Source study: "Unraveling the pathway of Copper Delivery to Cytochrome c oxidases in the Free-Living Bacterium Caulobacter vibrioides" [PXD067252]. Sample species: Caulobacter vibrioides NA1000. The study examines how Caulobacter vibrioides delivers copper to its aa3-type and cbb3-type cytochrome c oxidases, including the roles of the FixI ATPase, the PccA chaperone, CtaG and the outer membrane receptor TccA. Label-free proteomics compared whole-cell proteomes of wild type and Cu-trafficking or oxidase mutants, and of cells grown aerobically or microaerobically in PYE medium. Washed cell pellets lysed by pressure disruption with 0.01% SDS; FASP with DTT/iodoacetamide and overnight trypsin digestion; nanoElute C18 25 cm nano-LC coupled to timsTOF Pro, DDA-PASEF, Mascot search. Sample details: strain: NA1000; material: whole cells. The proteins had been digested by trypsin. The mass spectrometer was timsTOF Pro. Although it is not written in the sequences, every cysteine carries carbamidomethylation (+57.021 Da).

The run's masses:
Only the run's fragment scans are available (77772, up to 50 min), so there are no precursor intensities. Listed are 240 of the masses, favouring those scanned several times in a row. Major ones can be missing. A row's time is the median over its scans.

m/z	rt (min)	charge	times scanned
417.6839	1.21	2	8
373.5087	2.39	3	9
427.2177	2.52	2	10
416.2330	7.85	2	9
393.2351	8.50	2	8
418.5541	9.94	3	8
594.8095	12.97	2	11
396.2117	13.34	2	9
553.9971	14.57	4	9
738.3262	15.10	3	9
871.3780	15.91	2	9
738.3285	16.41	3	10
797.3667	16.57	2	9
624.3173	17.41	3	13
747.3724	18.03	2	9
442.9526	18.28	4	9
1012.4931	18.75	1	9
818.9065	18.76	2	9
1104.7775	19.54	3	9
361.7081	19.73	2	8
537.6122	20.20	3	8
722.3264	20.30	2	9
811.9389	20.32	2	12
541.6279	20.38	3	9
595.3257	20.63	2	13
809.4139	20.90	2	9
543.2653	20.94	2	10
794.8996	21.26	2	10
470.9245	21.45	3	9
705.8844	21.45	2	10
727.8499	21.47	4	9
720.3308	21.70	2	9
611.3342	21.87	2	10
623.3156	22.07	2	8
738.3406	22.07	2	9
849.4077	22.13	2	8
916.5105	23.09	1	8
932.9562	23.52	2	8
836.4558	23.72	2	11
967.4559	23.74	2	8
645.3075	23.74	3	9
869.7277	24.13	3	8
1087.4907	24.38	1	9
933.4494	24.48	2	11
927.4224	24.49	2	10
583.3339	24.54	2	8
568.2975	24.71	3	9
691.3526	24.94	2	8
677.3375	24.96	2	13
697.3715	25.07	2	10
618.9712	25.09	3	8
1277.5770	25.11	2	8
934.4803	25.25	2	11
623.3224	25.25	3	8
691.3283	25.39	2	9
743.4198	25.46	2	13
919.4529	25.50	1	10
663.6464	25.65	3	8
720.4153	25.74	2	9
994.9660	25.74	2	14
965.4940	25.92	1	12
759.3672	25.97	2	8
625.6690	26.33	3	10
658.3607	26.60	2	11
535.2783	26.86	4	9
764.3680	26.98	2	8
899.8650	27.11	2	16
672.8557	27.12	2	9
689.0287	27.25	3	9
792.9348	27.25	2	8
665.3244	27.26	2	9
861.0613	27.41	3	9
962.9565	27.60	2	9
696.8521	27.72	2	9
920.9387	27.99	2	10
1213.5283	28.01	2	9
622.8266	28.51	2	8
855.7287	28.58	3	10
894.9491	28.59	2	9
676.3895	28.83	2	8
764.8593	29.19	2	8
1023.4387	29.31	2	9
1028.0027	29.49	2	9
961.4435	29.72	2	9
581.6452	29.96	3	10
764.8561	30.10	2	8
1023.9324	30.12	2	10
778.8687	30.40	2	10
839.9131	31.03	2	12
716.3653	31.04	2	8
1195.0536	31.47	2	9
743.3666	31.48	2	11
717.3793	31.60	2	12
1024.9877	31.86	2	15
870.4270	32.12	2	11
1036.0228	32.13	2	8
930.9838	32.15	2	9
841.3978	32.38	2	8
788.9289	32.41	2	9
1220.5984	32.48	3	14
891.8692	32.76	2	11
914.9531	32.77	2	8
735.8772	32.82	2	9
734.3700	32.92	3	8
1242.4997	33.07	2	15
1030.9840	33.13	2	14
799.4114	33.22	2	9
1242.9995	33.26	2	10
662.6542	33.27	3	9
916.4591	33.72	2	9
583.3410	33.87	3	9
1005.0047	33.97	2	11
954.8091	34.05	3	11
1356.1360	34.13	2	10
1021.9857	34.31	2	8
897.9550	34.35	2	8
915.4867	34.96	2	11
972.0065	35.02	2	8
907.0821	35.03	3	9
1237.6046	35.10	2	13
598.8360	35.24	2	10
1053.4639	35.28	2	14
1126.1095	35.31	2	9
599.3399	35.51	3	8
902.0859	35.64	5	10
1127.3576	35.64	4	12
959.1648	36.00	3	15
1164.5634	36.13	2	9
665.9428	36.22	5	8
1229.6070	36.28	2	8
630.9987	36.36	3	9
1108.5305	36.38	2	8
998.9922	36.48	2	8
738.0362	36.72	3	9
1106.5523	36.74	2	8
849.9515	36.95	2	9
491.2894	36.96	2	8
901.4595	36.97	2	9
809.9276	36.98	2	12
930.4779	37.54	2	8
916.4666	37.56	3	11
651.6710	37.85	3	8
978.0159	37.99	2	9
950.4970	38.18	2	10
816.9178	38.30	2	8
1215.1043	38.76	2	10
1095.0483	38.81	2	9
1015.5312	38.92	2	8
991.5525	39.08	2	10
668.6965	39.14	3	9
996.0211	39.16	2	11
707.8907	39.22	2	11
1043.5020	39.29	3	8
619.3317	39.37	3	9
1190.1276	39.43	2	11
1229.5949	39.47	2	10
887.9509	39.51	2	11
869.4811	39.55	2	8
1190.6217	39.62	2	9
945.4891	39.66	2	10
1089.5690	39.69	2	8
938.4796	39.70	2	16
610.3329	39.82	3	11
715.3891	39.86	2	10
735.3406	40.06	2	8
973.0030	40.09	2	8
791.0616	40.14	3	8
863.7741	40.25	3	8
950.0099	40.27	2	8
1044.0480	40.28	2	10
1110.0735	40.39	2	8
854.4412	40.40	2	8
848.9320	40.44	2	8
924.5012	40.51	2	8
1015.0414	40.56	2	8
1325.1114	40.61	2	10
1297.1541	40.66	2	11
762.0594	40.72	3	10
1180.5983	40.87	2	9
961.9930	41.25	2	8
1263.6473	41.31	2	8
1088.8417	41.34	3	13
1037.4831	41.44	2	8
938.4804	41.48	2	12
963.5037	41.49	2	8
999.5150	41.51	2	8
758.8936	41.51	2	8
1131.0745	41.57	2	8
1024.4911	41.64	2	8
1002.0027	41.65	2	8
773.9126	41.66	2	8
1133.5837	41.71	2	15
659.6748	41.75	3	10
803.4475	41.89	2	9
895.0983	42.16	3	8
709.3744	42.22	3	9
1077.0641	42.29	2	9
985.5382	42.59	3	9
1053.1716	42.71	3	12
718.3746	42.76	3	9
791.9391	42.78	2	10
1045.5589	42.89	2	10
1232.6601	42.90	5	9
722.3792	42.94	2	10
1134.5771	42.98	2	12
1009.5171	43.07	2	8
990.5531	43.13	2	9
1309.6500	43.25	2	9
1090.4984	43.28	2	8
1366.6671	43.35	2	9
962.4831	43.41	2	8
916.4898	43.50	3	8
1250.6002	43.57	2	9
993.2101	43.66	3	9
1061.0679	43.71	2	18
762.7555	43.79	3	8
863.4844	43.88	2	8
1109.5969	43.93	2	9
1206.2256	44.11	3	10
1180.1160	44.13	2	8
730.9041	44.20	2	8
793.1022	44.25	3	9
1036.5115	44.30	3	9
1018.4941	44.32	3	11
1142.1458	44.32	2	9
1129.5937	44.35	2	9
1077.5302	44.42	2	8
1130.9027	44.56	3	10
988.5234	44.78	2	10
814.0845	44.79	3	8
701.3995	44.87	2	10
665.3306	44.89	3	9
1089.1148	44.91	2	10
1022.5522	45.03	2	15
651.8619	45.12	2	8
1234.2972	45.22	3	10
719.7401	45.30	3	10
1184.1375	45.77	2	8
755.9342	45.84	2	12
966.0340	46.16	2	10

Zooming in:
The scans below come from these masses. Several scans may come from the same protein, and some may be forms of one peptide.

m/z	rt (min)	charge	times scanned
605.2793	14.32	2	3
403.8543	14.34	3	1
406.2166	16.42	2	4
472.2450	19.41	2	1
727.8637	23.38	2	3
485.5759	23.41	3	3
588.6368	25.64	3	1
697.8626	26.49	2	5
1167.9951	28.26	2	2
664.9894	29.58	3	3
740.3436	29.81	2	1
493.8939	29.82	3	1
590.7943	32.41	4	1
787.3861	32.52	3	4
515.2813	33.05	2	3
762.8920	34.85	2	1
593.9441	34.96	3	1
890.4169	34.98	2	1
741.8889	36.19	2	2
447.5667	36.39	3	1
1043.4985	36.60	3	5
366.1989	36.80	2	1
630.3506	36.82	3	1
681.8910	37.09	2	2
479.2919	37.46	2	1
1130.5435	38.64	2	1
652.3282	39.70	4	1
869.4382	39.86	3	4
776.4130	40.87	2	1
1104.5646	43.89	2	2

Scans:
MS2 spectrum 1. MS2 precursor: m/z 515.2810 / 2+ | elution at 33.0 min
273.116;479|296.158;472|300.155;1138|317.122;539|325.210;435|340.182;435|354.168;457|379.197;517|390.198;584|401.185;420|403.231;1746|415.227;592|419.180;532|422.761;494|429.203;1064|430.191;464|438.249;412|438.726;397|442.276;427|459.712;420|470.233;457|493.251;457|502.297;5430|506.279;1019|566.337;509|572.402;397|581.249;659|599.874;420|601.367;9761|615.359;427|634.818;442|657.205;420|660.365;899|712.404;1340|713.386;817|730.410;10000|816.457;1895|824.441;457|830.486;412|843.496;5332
Matched peaks:
mz,ion
730.410,y6
601.367,y5
502.297,y4
843.496,y7
403.231,y3
712.404,y6-18
300.155,b3
429.203,b4
506.279,precursor-18^2
713.386,y6-17
273.116,y2-17
ID: GELEVVIDR
Estimated confidence: 0.99
From: Quinone oxidoreductase (CCNA_01640, A0A0H3C737)

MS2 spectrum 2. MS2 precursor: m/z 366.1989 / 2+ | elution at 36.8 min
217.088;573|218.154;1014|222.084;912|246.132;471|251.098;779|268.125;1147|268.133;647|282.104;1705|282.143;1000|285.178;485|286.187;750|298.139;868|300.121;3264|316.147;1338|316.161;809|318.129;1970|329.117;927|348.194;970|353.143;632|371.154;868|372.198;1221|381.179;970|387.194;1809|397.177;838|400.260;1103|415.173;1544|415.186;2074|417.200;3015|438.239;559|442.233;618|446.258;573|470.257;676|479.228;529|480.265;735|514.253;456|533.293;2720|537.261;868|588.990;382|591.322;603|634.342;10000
Matched peaks:
mz,ion
634.342,y6
300.121,internal TSE-18
417.200,internal TSEV
533.293,y5
415.186,b4
318.129,internal TSE
218.154,y2
397.177,b4-18
268.133,b3-18
446.258,y4
514.253,b5
ID: PTSEVAK
Estimated confidence: 0.98
From: Thioredoxin (CCNA_00109, A0A0H3C5Z7)

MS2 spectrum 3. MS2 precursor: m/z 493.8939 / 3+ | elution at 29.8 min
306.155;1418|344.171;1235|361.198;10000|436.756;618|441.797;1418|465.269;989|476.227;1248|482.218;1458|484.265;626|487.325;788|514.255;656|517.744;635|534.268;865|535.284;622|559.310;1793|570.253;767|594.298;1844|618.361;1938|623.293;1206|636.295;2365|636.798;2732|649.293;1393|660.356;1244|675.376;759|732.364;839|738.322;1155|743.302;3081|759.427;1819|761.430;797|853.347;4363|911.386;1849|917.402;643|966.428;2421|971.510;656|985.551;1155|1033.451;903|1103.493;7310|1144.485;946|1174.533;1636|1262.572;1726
Matched peaks:
mz,ion
361.198,y2
1103.493,y8
853.347,y6
636.798,y10^2 13C
966.428,y7
636.295,y10^2
1174.533,y9
306.155,b3
649.293,internal PAHLDD
476.227,y3
344.171,y2-17
623.293,y4
738.322,y5
534.268,internal PAHLD
514.255,b5
ID: AHPAHLDDFDWR
Estimated confidence: 0.90
From: EcsC family protein (CCNA_01786, A0A0H3CAB3)

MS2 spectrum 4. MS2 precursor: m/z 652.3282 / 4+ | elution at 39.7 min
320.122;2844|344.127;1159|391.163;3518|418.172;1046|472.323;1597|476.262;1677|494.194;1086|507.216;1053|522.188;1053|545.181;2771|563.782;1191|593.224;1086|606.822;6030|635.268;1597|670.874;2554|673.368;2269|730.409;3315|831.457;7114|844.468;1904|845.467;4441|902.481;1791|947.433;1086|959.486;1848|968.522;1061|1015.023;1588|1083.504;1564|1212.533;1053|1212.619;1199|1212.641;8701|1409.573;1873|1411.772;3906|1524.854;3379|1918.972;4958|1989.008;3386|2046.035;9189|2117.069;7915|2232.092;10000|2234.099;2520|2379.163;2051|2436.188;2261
Matched peaks:
mz,ion
2232.092,y20
2046.035,y18
1212.641,y10
2117.069,y19
831.457,y7
606.822,y10^2
1411.772,y12
391.163,internal AGFD
1989.008,y17
1524.854,y13
730.409,y6
320.122,internal GFD
670.874,y11^2
2436.188,y22
2379.163,y21
844.468,y14^2
959.486,y16^2
472.323,y4
968.522,y8
ID: VAGFDAGADDYLAKPFHTEELLAR
Estimated confidence: 0.99
From: Two-component response regulator (CCNA_02854, A0A0H3CBM5)

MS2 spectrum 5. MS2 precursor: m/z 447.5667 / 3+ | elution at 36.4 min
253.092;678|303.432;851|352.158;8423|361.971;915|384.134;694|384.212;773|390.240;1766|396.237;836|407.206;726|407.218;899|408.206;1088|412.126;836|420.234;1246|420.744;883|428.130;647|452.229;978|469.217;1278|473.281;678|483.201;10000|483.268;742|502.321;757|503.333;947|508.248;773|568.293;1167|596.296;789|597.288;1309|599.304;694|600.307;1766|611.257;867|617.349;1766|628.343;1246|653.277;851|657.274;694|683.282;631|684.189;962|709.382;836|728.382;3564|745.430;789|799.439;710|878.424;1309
Matched peaks:
mz,ion
483.201,b4
352.158,b3
728.382,y6-17
617.349,y5
420.744,y7-18^2
502.321,y4
384.134,internal HDM
253.092,internal HD
ID: VHDMIQDLIEK
Estimated confidence: 0.99
From: Quinone oxidoreductase (CCNA_01640, A0A0H3C737)

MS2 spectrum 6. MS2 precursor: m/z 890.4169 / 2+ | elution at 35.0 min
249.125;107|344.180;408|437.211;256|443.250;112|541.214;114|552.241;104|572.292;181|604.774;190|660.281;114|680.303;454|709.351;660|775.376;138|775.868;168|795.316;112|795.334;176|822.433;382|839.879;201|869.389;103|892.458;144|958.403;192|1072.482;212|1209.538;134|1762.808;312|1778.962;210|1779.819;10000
Matched peaks:
mz,ion
1779.819,precursor
709.351,b6
680.303,y5
344.180,b3
822.433,b7
437.211,y3
839.879,y13^2
958.403,y7
604.774,y9^2
572.292,b5
795.334,y6
775.376,y12^2
660.281,y10-18^2
443.250,b4
552.241,y4
ID: TELVEHLYDQDFDR
Estimated confidence: 0.99
From: Two-component response regulator (CCNA_02854, A0A0H3CBM5)

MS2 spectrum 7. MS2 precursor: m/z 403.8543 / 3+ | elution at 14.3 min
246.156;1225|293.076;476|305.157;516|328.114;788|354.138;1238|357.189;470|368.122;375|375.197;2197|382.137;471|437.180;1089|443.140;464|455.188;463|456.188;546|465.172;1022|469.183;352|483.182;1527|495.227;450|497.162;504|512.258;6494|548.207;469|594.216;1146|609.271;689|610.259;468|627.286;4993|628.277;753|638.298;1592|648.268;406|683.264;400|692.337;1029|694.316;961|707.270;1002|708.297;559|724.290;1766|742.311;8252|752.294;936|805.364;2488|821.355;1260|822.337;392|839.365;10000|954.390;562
Matched peaks:
mz,ion
839.365,y7
742.311,y6
512.258,y4
627.286,y5
375.197,y3
821.355,y7-18
246.156,y2
594.216,internal PDDHE
465.172,internal PDDH
328.114,internal DPD
609.271,y5-18
954.390,y8
497.162,internal DDHE
382.137,internal DHE
357.189,y3-18
610.259,y5-17
443.140,internal DPDD
495.227,y4-17
822.337,y7-17
368.122,internal DDH
469.183,y8-17^2
ID: LAADPDDHEAR
Estimated confidence: 0.99
From: Thioredoxin (CCNA_00109, A0A0H3C5Z7)

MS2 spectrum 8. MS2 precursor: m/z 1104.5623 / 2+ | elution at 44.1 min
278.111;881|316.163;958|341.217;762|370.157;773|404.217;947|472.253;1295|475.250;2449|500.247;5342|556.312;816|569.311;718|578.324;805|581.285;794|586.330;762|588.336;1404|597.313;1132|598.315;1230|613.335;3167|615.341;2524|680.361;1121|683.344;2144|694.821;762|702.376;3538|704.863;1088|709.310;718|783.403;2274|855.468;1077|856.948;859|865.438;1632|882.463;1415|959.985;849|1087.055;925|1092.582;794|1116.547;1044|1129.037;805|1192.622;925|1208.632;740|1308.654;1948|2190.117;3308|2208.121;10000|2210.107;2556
Matched peaks: no ion series assigned
ID: unidentified

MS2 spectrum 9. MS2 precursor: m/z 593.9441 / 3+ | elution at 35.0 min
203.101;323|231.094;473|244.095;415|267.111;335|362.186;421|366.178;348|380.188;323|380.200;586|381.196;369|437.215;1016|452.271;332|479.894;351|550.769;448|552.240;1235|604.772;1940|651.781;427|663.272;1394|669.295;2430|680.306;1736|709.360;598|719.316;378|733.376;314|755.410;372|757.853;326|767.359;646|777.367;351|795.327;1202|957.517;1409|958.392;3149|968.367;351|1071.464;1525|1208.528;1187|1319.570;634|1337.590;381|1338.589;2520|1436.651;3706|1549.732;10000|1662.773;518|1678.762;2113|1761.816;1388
The same neutral mass as scan 6, in a different charge state and at about the same time. Recurring here: that scan's b6, y3, y4, y5, y6, y7 and y9^2.
Matched peaks:
mz,ion
1549.732,y12
1436.651,y11
958.392,y7
669.295,y10^2
1678.762,y13
604.772,y9^2
680.306,y5
1071.464,y8
663.272,y5-17
552.240,y4
795.327,y6
1208.528,y9
437.215,y3
1319.570,y10-18
709.360,b6
231.094,b2
550.769,b9^2
244.095,internal DQ
1337.590,y10
366.178,internal VEH
267.111,internal EH
203.101,a2
ID: TELVEHLYDQDFDR
Estimated confidence: 0.99
From: Two-component response regulator (CCNA_02854, A0A0H3CBM5)

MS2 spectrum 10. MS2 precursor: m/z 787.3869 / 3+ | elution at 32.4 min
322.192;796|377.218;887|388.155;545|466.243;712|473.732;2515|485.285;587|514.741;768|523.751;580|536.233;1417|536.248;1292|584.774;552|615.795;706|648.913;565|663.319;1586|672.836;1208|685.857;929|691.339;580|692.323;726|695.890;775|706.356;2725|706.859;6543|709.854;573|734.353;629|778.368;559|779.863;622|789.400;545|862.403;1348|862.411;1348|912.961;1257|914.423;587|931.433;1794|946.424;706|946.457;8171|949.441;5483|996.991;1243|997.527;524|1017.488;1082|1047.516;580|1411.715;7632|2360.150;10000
Matched peaks:
mz,ion
2360.150,precursor
946.457,y8
1411.715,y13
949.441,b10
706.356,y13^2
473.732,y8^2
931.433,b10-18
663.319,b14-18^2
862.403,b9
536.248,b5
912.961,y18^2
996.991,y20^2
1017.488,y9
322.192,y2
514.741,b11-18^2
615.795,b13^2
734.353,b7
523.751,b11^2
691.339,y5
1047.516,y21^2
778.368,y6
ID: HETPAPTGASPPSLAPASTHMFR
Estimated confidence: 0.99
From: Glucosamine-6-phosphate deaminase (CCNA_00453, A0A0H3C5F8)

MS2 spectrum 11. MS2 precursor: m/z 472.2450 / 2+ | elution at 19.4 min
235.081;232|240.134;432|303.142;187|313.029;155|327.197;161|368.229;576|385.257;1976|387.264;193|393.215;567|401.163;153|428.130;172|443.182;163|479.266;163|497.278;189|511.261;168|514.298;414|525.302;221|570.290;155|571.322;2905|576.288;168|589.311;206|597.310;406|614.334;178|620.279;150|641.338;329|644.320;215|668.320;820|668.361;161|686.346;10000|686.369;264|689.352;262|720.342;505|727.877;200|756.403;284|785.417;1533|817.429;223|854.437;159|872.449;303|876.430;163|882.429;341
Matched peaks:
mz,ion
686.346,y6
571.322,y5
385.257,y3
785.417,y7
368.229,y3-17
393.215,y7^2
240.134,b3-18
514.298,y4
872.449,y8
497.278,y4-17
854.437,y8-18
ID: ASVN(deam)GEPLR
Estimated confidence: 0.99
From: Two-component response regulator (CCNA_02854, A0A0H3CBM5)

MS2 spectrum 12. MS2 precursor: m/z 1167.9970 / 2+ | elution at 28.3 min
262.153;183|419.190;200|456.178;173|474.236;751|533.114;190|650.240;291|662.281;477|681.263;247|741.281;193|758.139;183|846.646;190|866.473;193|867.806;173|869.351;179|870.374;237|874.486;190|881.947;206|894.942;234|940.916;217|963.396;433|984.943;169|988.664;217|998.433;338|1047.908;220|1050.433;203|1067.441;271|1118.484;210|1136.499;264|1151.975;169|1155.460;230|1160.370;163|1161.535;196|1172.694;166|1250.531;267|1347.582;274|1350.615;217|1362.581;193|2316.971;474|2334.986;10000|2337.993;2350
Matched peaks:
mz,ion
474.236,y4
963.396,y9
650.240,b6-17
1067.441,b10-18
1250.531,y12
1155.460,b11-17
262.153,y2
456.178,b4
ID: EPNDPNAM(ox)TVSTVDADGMPDSR
Estimated confidence: 0.90
From: Pyridoxine/pyridoxamine 5'-phosphate oxidase (pdxH, B8H292)

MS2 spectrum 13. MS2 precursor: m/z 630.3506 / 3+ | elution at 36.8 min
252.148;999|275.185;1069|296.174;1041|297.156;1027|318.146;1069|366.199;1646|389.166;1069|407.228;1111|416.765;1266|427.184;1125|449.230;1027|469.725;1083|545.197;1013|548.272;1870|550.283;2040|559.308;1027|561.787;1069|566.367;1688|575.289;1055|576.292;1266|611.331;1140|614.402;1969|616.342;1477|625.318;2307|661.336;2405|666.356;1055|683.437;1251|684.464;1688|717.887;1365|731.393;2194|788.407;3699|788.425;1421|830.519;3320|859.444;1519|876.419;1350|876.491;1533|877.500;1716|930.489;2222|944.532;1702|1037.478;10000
Matched peaks:
mz,ion
788.407,y8
830.519,b7
930.489,y10
731.393,y7
566.367,b5-18
366.199,y7^2
859.444,y9
616.342,y6-18
683.437,b6
297.156,internal AAGP
ID: KQLLTVFEAAGPTSEVAK
Estimated confidence: 0.90
From: Thioredoxin (CCNA_00109, A0A0H3C5Z7)

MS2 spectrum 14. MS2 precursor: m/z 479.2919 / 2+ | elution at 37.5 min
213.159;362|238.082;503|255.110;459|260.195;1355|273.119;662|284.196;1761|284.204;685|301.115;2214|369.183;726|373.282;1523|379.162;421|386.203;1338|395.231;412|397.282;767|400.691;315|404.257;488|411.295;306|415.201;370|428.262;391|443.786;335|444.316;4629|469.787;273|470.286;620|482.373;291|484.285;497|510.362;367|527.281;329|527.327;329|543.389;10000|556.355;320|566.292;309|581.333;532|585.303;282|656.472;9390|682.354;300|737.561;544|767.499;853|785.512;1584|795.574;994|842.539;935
Matched peaks:
mz,ion
543.389,y5
656.472,y6
444.316,y4
301.115,b4
284.196,internal IVA
785.512,y7
373.282,y3
260.195,y2
842.539,y8
767.499,y7-18
397.282,internal IVAL
273.119,a4
470.286,precursor-17^2
213.159,internal IV
566.292,b7-18
469.787,precursor-18^2
ID: GGGEIVALLK at M+1
Estimated confidence: 0.90
From: Malate dehydrogenase (mdh, B8GVT2)

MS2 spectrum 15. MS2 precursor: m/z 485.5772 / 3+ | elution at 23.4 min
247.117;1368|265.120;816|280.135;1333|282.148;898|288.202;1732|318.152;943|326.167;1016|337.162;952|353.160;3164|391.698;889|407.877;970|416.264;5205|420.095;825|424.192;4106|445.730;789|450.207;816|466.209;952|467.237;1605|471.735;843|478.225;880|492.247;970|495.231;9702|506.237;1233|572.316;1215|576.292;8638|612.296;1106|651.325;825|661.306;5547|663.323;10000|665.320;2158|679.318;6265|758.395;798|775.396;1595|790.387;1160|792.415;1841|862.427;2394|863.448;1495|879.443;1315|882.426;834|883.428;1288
Matched peaks:
mz,ion
663.323,y6
495.231,b6
576.292,y5
679.318,b8
661.306,b8-18
416.264,y4
424.192,b5
353.160,b4
792.415,b9
288.202,y2
467.237,a6
863.448,y8
280.135,y5-17^2
879.443,b10
337.162,internal AGHA
651.325,a8
758.395,y7-18
ID: SAGHAAPSLSCGALR
Estimated confidence: 0.99
From: Two-component response regulator (CCNA_02854, A0A0H3CBM5)

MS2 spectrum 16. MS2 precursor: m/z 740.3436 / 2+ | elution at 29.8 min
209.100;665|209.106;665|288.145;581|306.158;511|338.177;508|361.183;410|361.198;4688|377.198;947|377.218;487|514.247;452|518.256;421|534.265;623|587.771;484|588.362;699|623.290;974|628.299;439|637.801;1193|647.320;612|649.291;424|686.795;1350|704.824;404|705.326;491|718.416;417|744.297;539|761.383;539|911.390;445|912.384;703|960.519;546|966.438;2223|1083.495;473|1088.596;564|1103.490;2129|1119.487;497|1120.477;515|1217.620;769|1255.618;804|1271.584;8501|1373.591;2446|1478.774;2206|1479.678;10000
Same neutral mass as scan 3, in a different charge state and at about the same time. The peaks in common include scan 3's b3, b5, y2, y4, y7 and y8.
Matched peaks:
mz,ion
1479.678,precursor
1271.584,y10
361.198,y2
966.438,y7
1103.490,y8
623.290,y4
377.198,b4
209.106,b2
534.265,internal PAHLD
288.145,b3-18
306.158,b3
1119.487,b10
705.326,y11^2 13C
587.771,y9^2
514.247,b5
649.291,internal PAHLDD
704.824,y11^2
ID: AHPAHLDDFDWR
Estimated confidence: 0.99
From: EcsC family protein (CCNA_01786, A0A0H3CAB3)

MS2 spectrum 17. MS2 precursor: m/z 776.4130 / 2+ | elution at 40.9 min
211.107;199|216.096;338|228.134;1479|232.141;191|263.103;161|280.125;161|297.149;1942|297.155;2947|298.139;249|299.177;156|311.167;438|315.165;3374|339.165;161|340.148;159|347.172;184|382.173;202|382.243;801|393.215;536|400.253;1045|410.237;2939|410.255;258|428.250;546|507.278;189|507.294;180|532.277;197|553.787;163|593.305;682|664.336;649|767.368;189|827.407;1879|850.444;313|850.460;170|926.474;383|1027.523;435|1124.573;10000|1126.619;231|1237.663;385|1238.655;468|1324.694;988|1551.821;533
Matched peaks:
mz,ion
1124.573,y10
315.165,b3
297.155,b3-18
410.237,b4-18
827.407,y7
228.134,b2
400.253,a4
1324.694,y12
593.305,y5
664.336,y6
428.250,b4
1551.821,precursor
1027.523,y9
1237.663,y11
926.474,y8
216.096,internal QS
298.139,b3-17
211.107,b2-17
532.277,internal PTVYA
232.141,y2
347.172,y3
507.294,b5-18
553.787,y10-18^2
ID: VQSIPTVYAFVDGR
Estimated confidence: 0.99
From: Thioredoxin (CCNA_00109, A0A0H3C5Z7)

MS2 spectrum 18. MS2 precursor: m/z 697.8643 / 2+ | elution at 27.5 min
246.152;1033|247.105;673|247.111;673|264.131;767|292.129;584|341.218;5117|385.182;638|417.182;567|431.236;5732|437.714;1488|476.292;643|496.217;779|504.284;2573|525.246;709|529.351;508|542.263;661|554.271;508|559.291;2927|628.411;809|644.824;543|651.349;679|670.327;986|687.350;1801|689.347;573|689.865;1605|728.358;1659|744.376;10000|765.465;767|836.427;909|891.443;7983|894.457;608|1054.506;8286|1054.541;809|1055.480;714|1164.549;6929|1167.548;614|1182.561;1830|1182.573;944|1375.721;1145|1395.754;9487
Matched peaks:
mz,ion
744.376,y7
1054.506,y9
891.443,y8
431.236,y4
341.218,b3
559.291,y5
504.284,b4
1182.561,y10
687.350,y6
437.714,y8-17^2
246.152,y2
670.327,y6-17
836.427,b7
496.217,internal QYFG
651.349,b5
542.263,y5-17
385.182,internal QGQA
292.129,internal QY
689.347,precursor-17^2
ID: LVQYFGQQGQAR
Estimated confidence: 0.99
From: Tetratricopeptide repeat family protein (CCNA_01396, A0A0H3C996)

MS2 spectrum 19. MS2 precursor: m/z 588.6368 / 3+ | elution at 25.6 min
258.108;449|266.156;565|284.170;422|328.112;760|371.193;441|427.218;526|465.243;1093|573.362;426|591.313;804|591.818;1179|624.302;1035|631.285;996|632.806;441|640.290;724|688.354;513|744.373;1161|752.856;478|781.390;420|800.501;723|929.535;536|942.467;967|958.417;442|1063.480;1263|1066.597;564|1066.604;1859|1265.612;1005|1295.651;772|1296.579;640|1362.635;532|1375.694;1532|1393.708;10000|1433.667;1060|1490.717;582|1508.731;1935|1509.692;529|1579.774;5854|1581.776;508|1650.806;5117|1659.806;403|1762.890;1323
Compared with scan 7, this peptide measures about 554.35 Da heavier. Shifted by that mass: scan 7's y2 to 800.501 (y7 here), y3 to 929.535 (y8 here), y4 to 1066.597 (y9 here), y7 to 1393.708 (y12 here), y8 to 1508.731 (y13 here).
Matched peaks:
mz,ion
1393.708,y12
1579.774,y14
1650.806,y15
1508.731,y13
1375.694,y12-18
1433.667,b13
591.313,y10^2
328.112,internal DPD
800.501,y7
1490.717,y13-18
1066.597,y9
929.535,y8
688.354,y12-18^2
258.108,internal AAD
371.193,b4
573.362,y5
781.390,y14-18^2
ID: LAADPDDHEARLELAK
Estimated confidence: 0.99
From: Thioredoxin (CCNA_00109, A0A0H3C5Z7)

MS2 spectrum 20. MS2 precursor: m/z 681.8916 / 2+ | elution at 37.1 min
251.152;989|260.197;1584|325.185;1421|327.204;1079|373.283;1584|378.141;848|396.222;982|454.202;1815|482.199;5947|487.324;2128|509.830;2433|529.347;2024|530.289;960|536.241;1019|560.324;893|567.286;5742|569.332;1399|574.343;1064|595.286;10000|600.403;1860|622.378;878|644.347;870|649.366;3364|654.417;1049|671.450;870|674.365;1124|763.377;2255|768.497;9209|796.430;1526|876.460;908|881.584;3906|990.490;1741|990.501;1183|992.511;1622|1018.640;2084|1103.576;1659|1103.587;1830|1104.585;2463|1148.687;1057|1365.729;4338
Matched peaks:
mz,ion
595.286,b5
768.497,y7
482.199,b4
567.286,a5
881.584,y8
1104.585,b10 13C
509.830,y9^2
763.377,b7
487.324,y4
1018.640,y9
600.403,y5
1103.587,b10
454.202,a4
260.197,y2
373.283,y3
990.501,b9
574.343,y10^2
654.417,y6-17
251.152,internal HL
396.222,internal PALN
876.460,b8
671.450,y6
ID: SQEHLPALNLLK
Estimated confidence: 0.99
From: Phospho-N-acetylmuramoyl-pentapeptide-transferase (mraY, B8H097)

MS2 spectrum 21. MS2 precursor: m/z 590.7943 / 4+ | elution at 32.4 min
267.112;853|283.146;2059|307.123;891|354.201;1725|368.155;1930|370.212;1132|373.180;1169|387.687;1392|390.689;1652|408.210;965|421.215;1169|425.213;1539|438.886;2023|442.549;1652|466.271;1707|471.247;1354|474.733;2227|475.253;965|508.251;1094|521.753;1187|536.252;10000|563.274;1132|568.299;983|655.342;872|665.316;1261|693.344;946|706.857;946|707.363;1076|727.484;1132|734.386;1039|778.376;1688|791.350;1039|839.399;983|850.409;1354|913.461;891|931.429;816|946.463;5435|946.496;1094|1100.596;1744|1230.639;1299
Same neutral mass as scan 10, in a different charge state and at about the same time. The peaks in common include that scan's b5, y6 and y8.
Matched peaks:
mz,ion
536.252,b5
946.463,y8
368.155,b3
466.271,internal PPSLA
778.376,y6
425.213,y7^2
471.247,y13^3
563.274,b12-18^2
267.112,b2
931.429,b10-18
ID: HETPAPTGASPPSLAPASTHMFR
Estimated confidence: 0.90
From: Glucosamine-6-phosphate deaminase (CCNA_00453, A0A0H3C5F8)

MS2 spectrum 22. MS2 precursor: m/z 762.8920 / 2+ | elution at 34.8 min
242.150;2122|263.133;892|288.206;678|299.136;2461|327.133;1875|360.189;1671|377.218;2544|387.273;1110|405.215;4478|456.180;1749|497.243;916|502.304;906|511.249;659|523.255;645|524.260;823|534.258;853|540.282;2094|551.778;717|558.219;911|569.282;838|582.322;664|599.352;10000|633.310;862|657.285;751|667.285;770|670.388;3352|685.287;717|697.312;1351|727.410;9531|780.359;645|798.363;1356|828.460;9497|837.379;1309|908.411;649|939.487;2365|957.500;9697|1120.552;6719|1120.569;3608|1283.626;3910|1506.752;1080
Matched peaks:
mz,ion
599.352,y5
957.500,y9
727.410,y7
828.460,y8
405.215,b4
1283.626,y11
1120.569,y10
670.388,y6
377.218,a4
939.487,y9-18
242.150,b3
327.133,internal YY
456.180,internal YYE
798.363,b7
697.312,b6
837.379,b8-18
387.273,y3
497.243,internal AVYY
502.304,y4
633.310,y11-18^2
551.778,y10-18^2
288.206,y2
582.322,y5-17
908.411,b9-18
780.359,b7-18
ID: AAVYYETGAPDVLR
Estimated confidence: 0.99
From: Quinone oxidoreductase (CCNA_01640, A0A0H3C737)

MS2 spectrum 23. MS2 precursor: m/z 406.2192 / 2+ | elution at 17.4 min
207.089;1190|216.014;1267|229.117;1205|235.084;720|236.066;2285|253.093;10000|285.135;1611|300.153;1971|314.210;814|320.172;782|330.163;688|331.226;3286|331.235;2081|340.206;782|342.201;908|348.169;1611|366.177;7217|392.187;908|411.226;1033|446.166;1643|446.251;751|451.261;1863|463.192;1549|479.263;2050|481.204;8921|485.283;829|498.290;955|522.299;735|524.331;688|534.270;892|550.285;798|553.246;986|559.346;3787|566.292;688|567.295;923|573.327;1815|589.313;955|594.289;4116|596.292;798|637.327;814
Matched peaks:
mz,ion
253.093,b2
481.204,b4
366.177,b3
594.289,b5
559.346,y5
331.235,y3
479.263,internal HIDL
348.169,b3-18
463.192,b4-18
229.117,internal ID
342.201,internal IDL
314.210,y3-17
235.084,b2-18
566.292,a5
ID: DHIDLAK
Estimated confidence: 0.90
From: EcsC family protein (CCNA_01786, A0A0H3CAB3)

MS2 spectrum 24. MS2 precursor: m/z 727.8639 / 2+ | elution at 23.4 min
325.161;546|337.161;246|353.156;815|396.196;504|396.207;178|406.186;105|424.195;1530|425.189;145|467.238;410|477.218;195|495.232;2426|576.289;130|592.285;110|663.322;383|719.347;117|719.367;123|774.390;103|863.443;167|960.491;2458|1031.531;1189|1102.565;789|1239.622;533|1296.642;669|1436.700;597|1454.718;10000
The same neutral mass as scan 15, at another charge and at about the same time. Shared peaks include that scan's b4, b5, b6, y5, y6 and y8.
Matched peaks:
mz,ion
1454.718,precursor
960.491,y9
495.232,b6
424.195,b5
1031.531,y10
353.156,b4
1102.565,y11
1296.642,y13
325.161,a4
1239.622,y12
396.196,a5
467.238,a6
663.322,y6
337.161,internal AGHA
477.218,b6-18
863.443,y8
576.289,y5
719.347,precursor-17^2
592.285,b7
406.186,b5-18
774.390,b9-18
ID: SAGHAAPSLSCGALR
Estimated confidence: 0.99
From: Two-component response regulator (CCNA_02854, A0A0H3CBM5)

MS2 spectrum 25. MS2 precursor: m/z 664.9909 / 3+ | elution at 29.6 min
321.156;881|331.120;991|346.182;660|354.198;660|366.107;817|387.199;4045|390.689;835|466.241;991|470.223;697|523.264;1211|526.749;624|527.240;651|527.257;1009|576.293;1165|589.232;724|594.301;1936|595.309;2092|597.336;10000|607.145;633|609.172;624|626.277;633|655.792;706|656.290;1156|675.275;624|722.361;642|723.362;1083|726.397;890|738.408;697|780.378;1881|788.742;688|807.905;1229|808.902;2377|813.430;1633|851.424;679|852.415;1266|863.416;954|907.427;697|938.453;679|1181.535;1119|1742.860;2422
Matched peaks:
mz,ion
597.336,y5
387.199,y3
594.301,b6
780.378,b7
852.415,b16^2
523.264,b5
576.293,b6-18
1181.535,b11
466.241,b4
390.689,b7^2
851.424,b8
938.453,b9
354.198,y6-18^2
527.240,b10^2
626.277,b12-17^2
ID: HSQIGAWASDQSQPLPDR
Estimated confidence: 0.99
From: Pyridoxine/pyridoxamine 5'-phosphate oxidase (pdxH, B8H292)

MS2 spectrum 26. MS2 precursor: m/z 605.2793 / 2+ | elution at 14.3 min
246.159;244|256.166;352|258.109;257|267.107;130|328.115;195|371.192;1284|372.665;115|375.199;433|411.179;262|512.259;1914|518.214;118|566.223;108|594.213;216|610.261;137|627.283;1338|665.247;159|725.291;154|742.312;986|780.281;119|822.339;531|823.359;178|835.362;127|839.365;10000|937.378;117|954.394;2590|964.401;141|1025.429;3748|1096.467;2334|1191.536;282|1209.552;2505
The same neutral mass as scan 7, at another charge and at about the same time. Shared peaks include that scan's y2, y3, y4, y5, y6, y7 and y8.
Matched peaks:
mz,ion
839.365,y7
1025.429,y9
954.394,y8
1209.552,precursor
1096.467,y10
512.259,y4
627.283,y5
371.192,b4
742.312,y6
822.339,y7-17
375.199,y3
256.166,b3
411.179,y7-18^2
258.109,internal AAD
246.159,y2
594.213,internal PDDHE
328.115,internal DPD
725.291,y6-17
964.401,b9
610.261,y5-17
267.107,internal HE
835.362,b8
ID: LAADPDDHEAR
Estimated confidence: 0.99
From: Thioredoxin (CCNA_00109, A0A0H3C5Z7)

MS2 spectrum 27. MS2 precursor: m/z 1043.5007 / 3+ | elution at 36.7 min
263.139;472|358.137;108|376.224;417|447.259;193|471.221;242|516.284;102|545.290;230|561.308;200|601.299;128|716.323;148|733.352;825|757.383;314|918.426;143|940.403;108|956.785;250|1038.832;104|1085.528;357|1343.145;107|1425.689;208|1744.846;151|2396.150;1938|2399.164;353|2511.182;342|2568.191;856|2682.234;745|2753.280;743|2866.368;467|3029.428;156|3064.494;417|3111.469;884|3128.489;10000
Matched peaks:
mz,ion
3128.489,precursor
2396.150,y24
2568.191,y26
733.352,b7
2682.234,y27
2753.280,y28
263.139,b2
2866.368,y29
376.224,b3
1085.528,y22^2
2511.182,y25
757.383,y7
1425.689,y14
561.308,b5
447.259,b4
3029.428,y30
716.323,b7-17
918.426,y28^3
601.299,b6-17
358.137,internal ANGD
ID: VYLANGDPEGAAEVVAM(ox)APADAKDPDLDAAR
Estimated confidence: 0.90
From: Thioredoxin (CCNA_00109, A0A0H3C5Z7)

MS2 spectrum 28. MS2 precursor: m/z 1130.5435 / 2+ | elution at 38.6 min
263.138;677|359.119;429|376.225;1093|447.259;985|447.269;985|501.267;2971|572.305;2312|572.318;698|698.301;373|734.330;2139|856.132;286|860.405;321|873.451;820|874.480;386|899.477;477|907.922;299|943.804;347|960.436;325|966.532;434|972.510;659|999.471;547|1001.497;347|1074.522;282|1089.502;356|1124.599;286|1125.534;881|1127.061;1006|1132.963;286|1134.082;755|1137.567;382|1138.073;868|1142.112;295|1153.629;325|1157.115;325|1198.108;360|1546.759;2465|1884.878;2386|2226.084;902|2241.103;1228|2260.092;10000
Against scan 27, this peptide measures about 868.41 Da lighter. Shared peaks include scan 27's b2, b3 and b4. Shifted by that mass: that scan's y28 to 1884.878 (y20 here).
Matched peaks:
mz,ion
2260.092,precursor
501.267,y5
1884.878,y20
572.305,y6
734.330,b7
376.225,b3
447.259,b4
873.451,y9
263.138,b2
972.510,y10
999.471,y21^2
359.119,internal AN(deam)GD
960.436,b9
ID: VYLAN(deam)GDPEGAAEVVAMAPADAK
Estimated confidence: 0.85
From: Thioredoxin (CCNA_00109, A0A0H3C5Z7)

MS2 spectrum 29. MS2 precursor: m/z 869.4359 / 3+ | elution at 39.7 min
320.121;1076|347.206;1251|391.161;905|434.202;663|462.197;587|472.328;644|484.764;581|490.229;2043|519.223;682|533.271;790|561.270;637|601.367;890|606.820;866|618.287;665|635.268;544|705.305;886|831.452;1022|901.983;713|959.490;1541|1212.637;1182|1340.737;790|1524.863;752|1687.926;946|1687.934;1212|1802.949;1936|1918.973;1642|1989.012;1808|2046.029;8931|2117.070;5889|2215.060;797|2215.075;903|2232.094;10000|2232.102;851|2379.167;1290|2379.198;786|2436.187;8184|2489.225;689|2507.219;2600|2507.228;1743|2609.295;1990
The same neutral mass as scan 4, in a different charge state and at about the same time. Recurring here: that scan's y13, y16^2, y17, y18, y19, y20, y21 and y22.
Matched peaks:
mz,ion
2232.094,y20
2046.029,y18
2436.187,y22
2117.070,y19
2507.219,y23
490.229,b5
1802.949,y15
1989.012,y17
959.490,y16^2
2379.167,y21
1212.637,y10
831.452,y7
1687.926,y14
391.161,internal AGFD
601.367,y5
606.820,y10^2
2215.060,y20-17
533.271,a6
1340.737,y11
1524.863,y13
901.983,y15^2
2489.225,y23-18
618.287,b7
472.328,y4
561.270,b6
484.764,y8^2
ID: VAGFDAGADDYLAKPFHTEELLAR
Estimated confidence: 0.99
From: Two-component response regulator (CCNA_02854, A0A0H3CBM5)

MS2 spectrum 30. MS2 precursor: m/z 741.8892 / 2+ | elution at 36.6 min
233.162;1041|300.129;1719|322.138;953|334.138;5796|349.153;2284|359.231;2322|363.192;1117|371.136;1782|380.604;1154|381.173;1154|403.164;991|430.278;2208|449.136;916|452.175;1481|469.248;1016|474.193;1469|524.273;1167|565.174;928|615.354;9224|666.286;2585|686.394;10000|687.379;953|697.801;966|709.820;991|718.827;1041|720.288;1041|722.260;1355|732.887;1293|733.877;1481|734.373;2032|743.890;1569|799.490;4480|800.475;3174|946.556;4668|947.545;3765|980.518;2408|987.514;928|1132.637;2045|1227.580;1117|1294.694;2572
Matched peaks:
mz,ion
686.394,y7
615.354,y6
334.138,b3-18
946.556,y9
799.490,y8
666.286,b6-18
1294.694,y12
349.153,internal YGQ
430.278,y4
732.887,precursor-18^2
ID: TSYGQFLAGQAALR
Estimated confidence: 0.90
From: Tetratricopeptide repeat family protein (CCNA_01396, A0A0H3C996)

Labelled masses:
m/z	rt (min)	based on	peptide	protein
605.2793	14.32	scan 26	LAADPDDHEAR	Thioredoxin (A0A0H3C5Z7)
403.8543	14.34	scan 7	LAADPDDHEAR	Thioredoxin (A0A0H3C5Z7)
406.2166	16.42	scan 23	DHIDLAK	EcsC family protein (A0A0H3CAB3)
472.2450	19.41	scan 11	ASVN(deam)GEPLR	Two-component response regulator (A0A0H3CBM5)
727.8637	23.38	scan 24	SAGHAAPSLSCGALR	Two-component response regulator (A0A0H3CBM5)
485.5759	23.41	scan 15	SAGHAAPSLSCGALR	Two-component response regulator (A0A0H3CBM5)
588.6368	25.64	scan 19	LAADPDDHEARLELAK	Thioredoxin (A0A0H3C5Z7)
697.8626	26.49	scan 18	LVQYFGQQGQAR	Tetratricopeptide repeat family protein (A0A0H3C996)
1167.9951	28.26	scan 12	EPNDPNAM(ox)TVSTVDADGMPDSR	pdxH
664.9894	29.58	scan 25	HSQIGAWASDQSQPLPDR	pdxH
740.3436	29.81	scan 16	AHPAHLDDFDWR	EcsC family protein (A0A0H3CAB3)
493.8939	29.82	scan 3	AHPAHLDDFDWR	EcsC family protein (A0A0H3CAB3)
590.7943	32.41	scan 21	HETPAPTGASPPSLAPASTHMFR	Glucosamine-6-phosphate deaminase (A0A0H3C5F8)
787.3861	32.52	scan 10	HETPAPTGASPPSLAPASTHMFR	Glucosamine-6-phosphate deaminase (A0A0H3C5F8)
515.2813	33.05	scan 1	GELEVVIDR	Quinone oxidoreductase (A0A0H3C737)
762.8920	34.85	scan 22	AAVYYETGAPDVLR	Quinone oxidoreductase (A0A0H3C737)
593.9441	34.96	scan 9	TELVEHLYDQDFDR	Two-component response regulator (A0A0H3CBM5)
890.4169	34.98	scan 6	TELVEHLYDQDFDR	Two-component response regulator (A0A0H3CBM5)
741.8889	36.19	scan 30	TSYGQFLAGQAALR	Tetratricopeptide repeat family protein (A0A0H3C996)
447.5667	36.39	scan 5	VHDMIQDLIEK	Quinone oxidoreductase (A0A0H3C737)
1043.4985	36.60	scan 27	VYLANGDPEGAAEVVAM(ox)APADAKDPDLDAAR	Thioredoxin (A0A0H3C5Z7)
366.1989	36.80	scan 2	PTSEVAK	Thioredoxin (A0A0H3C5Z7)
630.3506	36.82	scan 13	KQLLTVFEAAGPTSEVAK	Thioredoxin (A0A0H3C5Z7)
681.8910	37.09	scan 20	SQEHLPALNLLK	mraY
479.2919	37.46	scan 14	GGGEIVALLK at M+1	mdh
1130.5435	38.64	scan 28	VYLAN(deam)GDPEGAAEVVAMAPADAK	Thioredoxin (A0A0H3C5Z7)
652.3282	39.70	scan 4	VAGFDAGADDYLAKPFHTEELLAR	Two-component response regulator (A0A0H3CBM5)
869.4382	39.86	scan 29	VAGFDAGADDYLAKPFHTEELLAR	Two-component response regulator (A0A0H3CBM5)
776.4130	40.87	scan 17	VQSIPTVYAFVDGR	Thioredoxin (A0A0H3C5Z7)
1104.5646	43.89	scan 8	not assigned	-

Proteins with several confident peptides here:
- Scans 1, 5 and 22: 3 peptides of Quinone oxidoreductase (CCNA_01640, A0A0H3C737). These scans cover residues 3-16, 271-281 and 285-293 of its 320 residues.
- Scans 2, 7, 13, 17, 19, 26, 27 and 28: 7 peptides of Thioredoxin (CCNA_00109, A0A0H3C5Z7). These scans cover residues 87-100, 173-203, 223-238 and 270-287 of its 299 residues.
- Scans 3, 16 and 23: 2 peptides of EcsC family protein (CCNA_01786, A0A0H3CAB3). These scans cover residues 168-179 and 187-193 of its 246 residues.
- Scans 4, 6, 9, 11, 15, 24 and 29: 4 peptides of Two-component response regulator (CCNA_02854, A0A0H3CBM5). These scans cover residues 88-111, 119-133, 141-149 and 172-185 of its 225 residues.
- Scans 12 and 25: 2 peptides of Pyridoxine/pyridoxamine 5'-phosphate oxidase (pdxH, B8H292). These scans cover residues 50-71 and 140-157 of its 222 residues.
- Scans 18 and 30: 2 peptides of Tetratricopeptide repeat family protein (CCNA_01396, A0A0H3C996). These scans cover residues 43-56 and 177-188 of its 576 residues.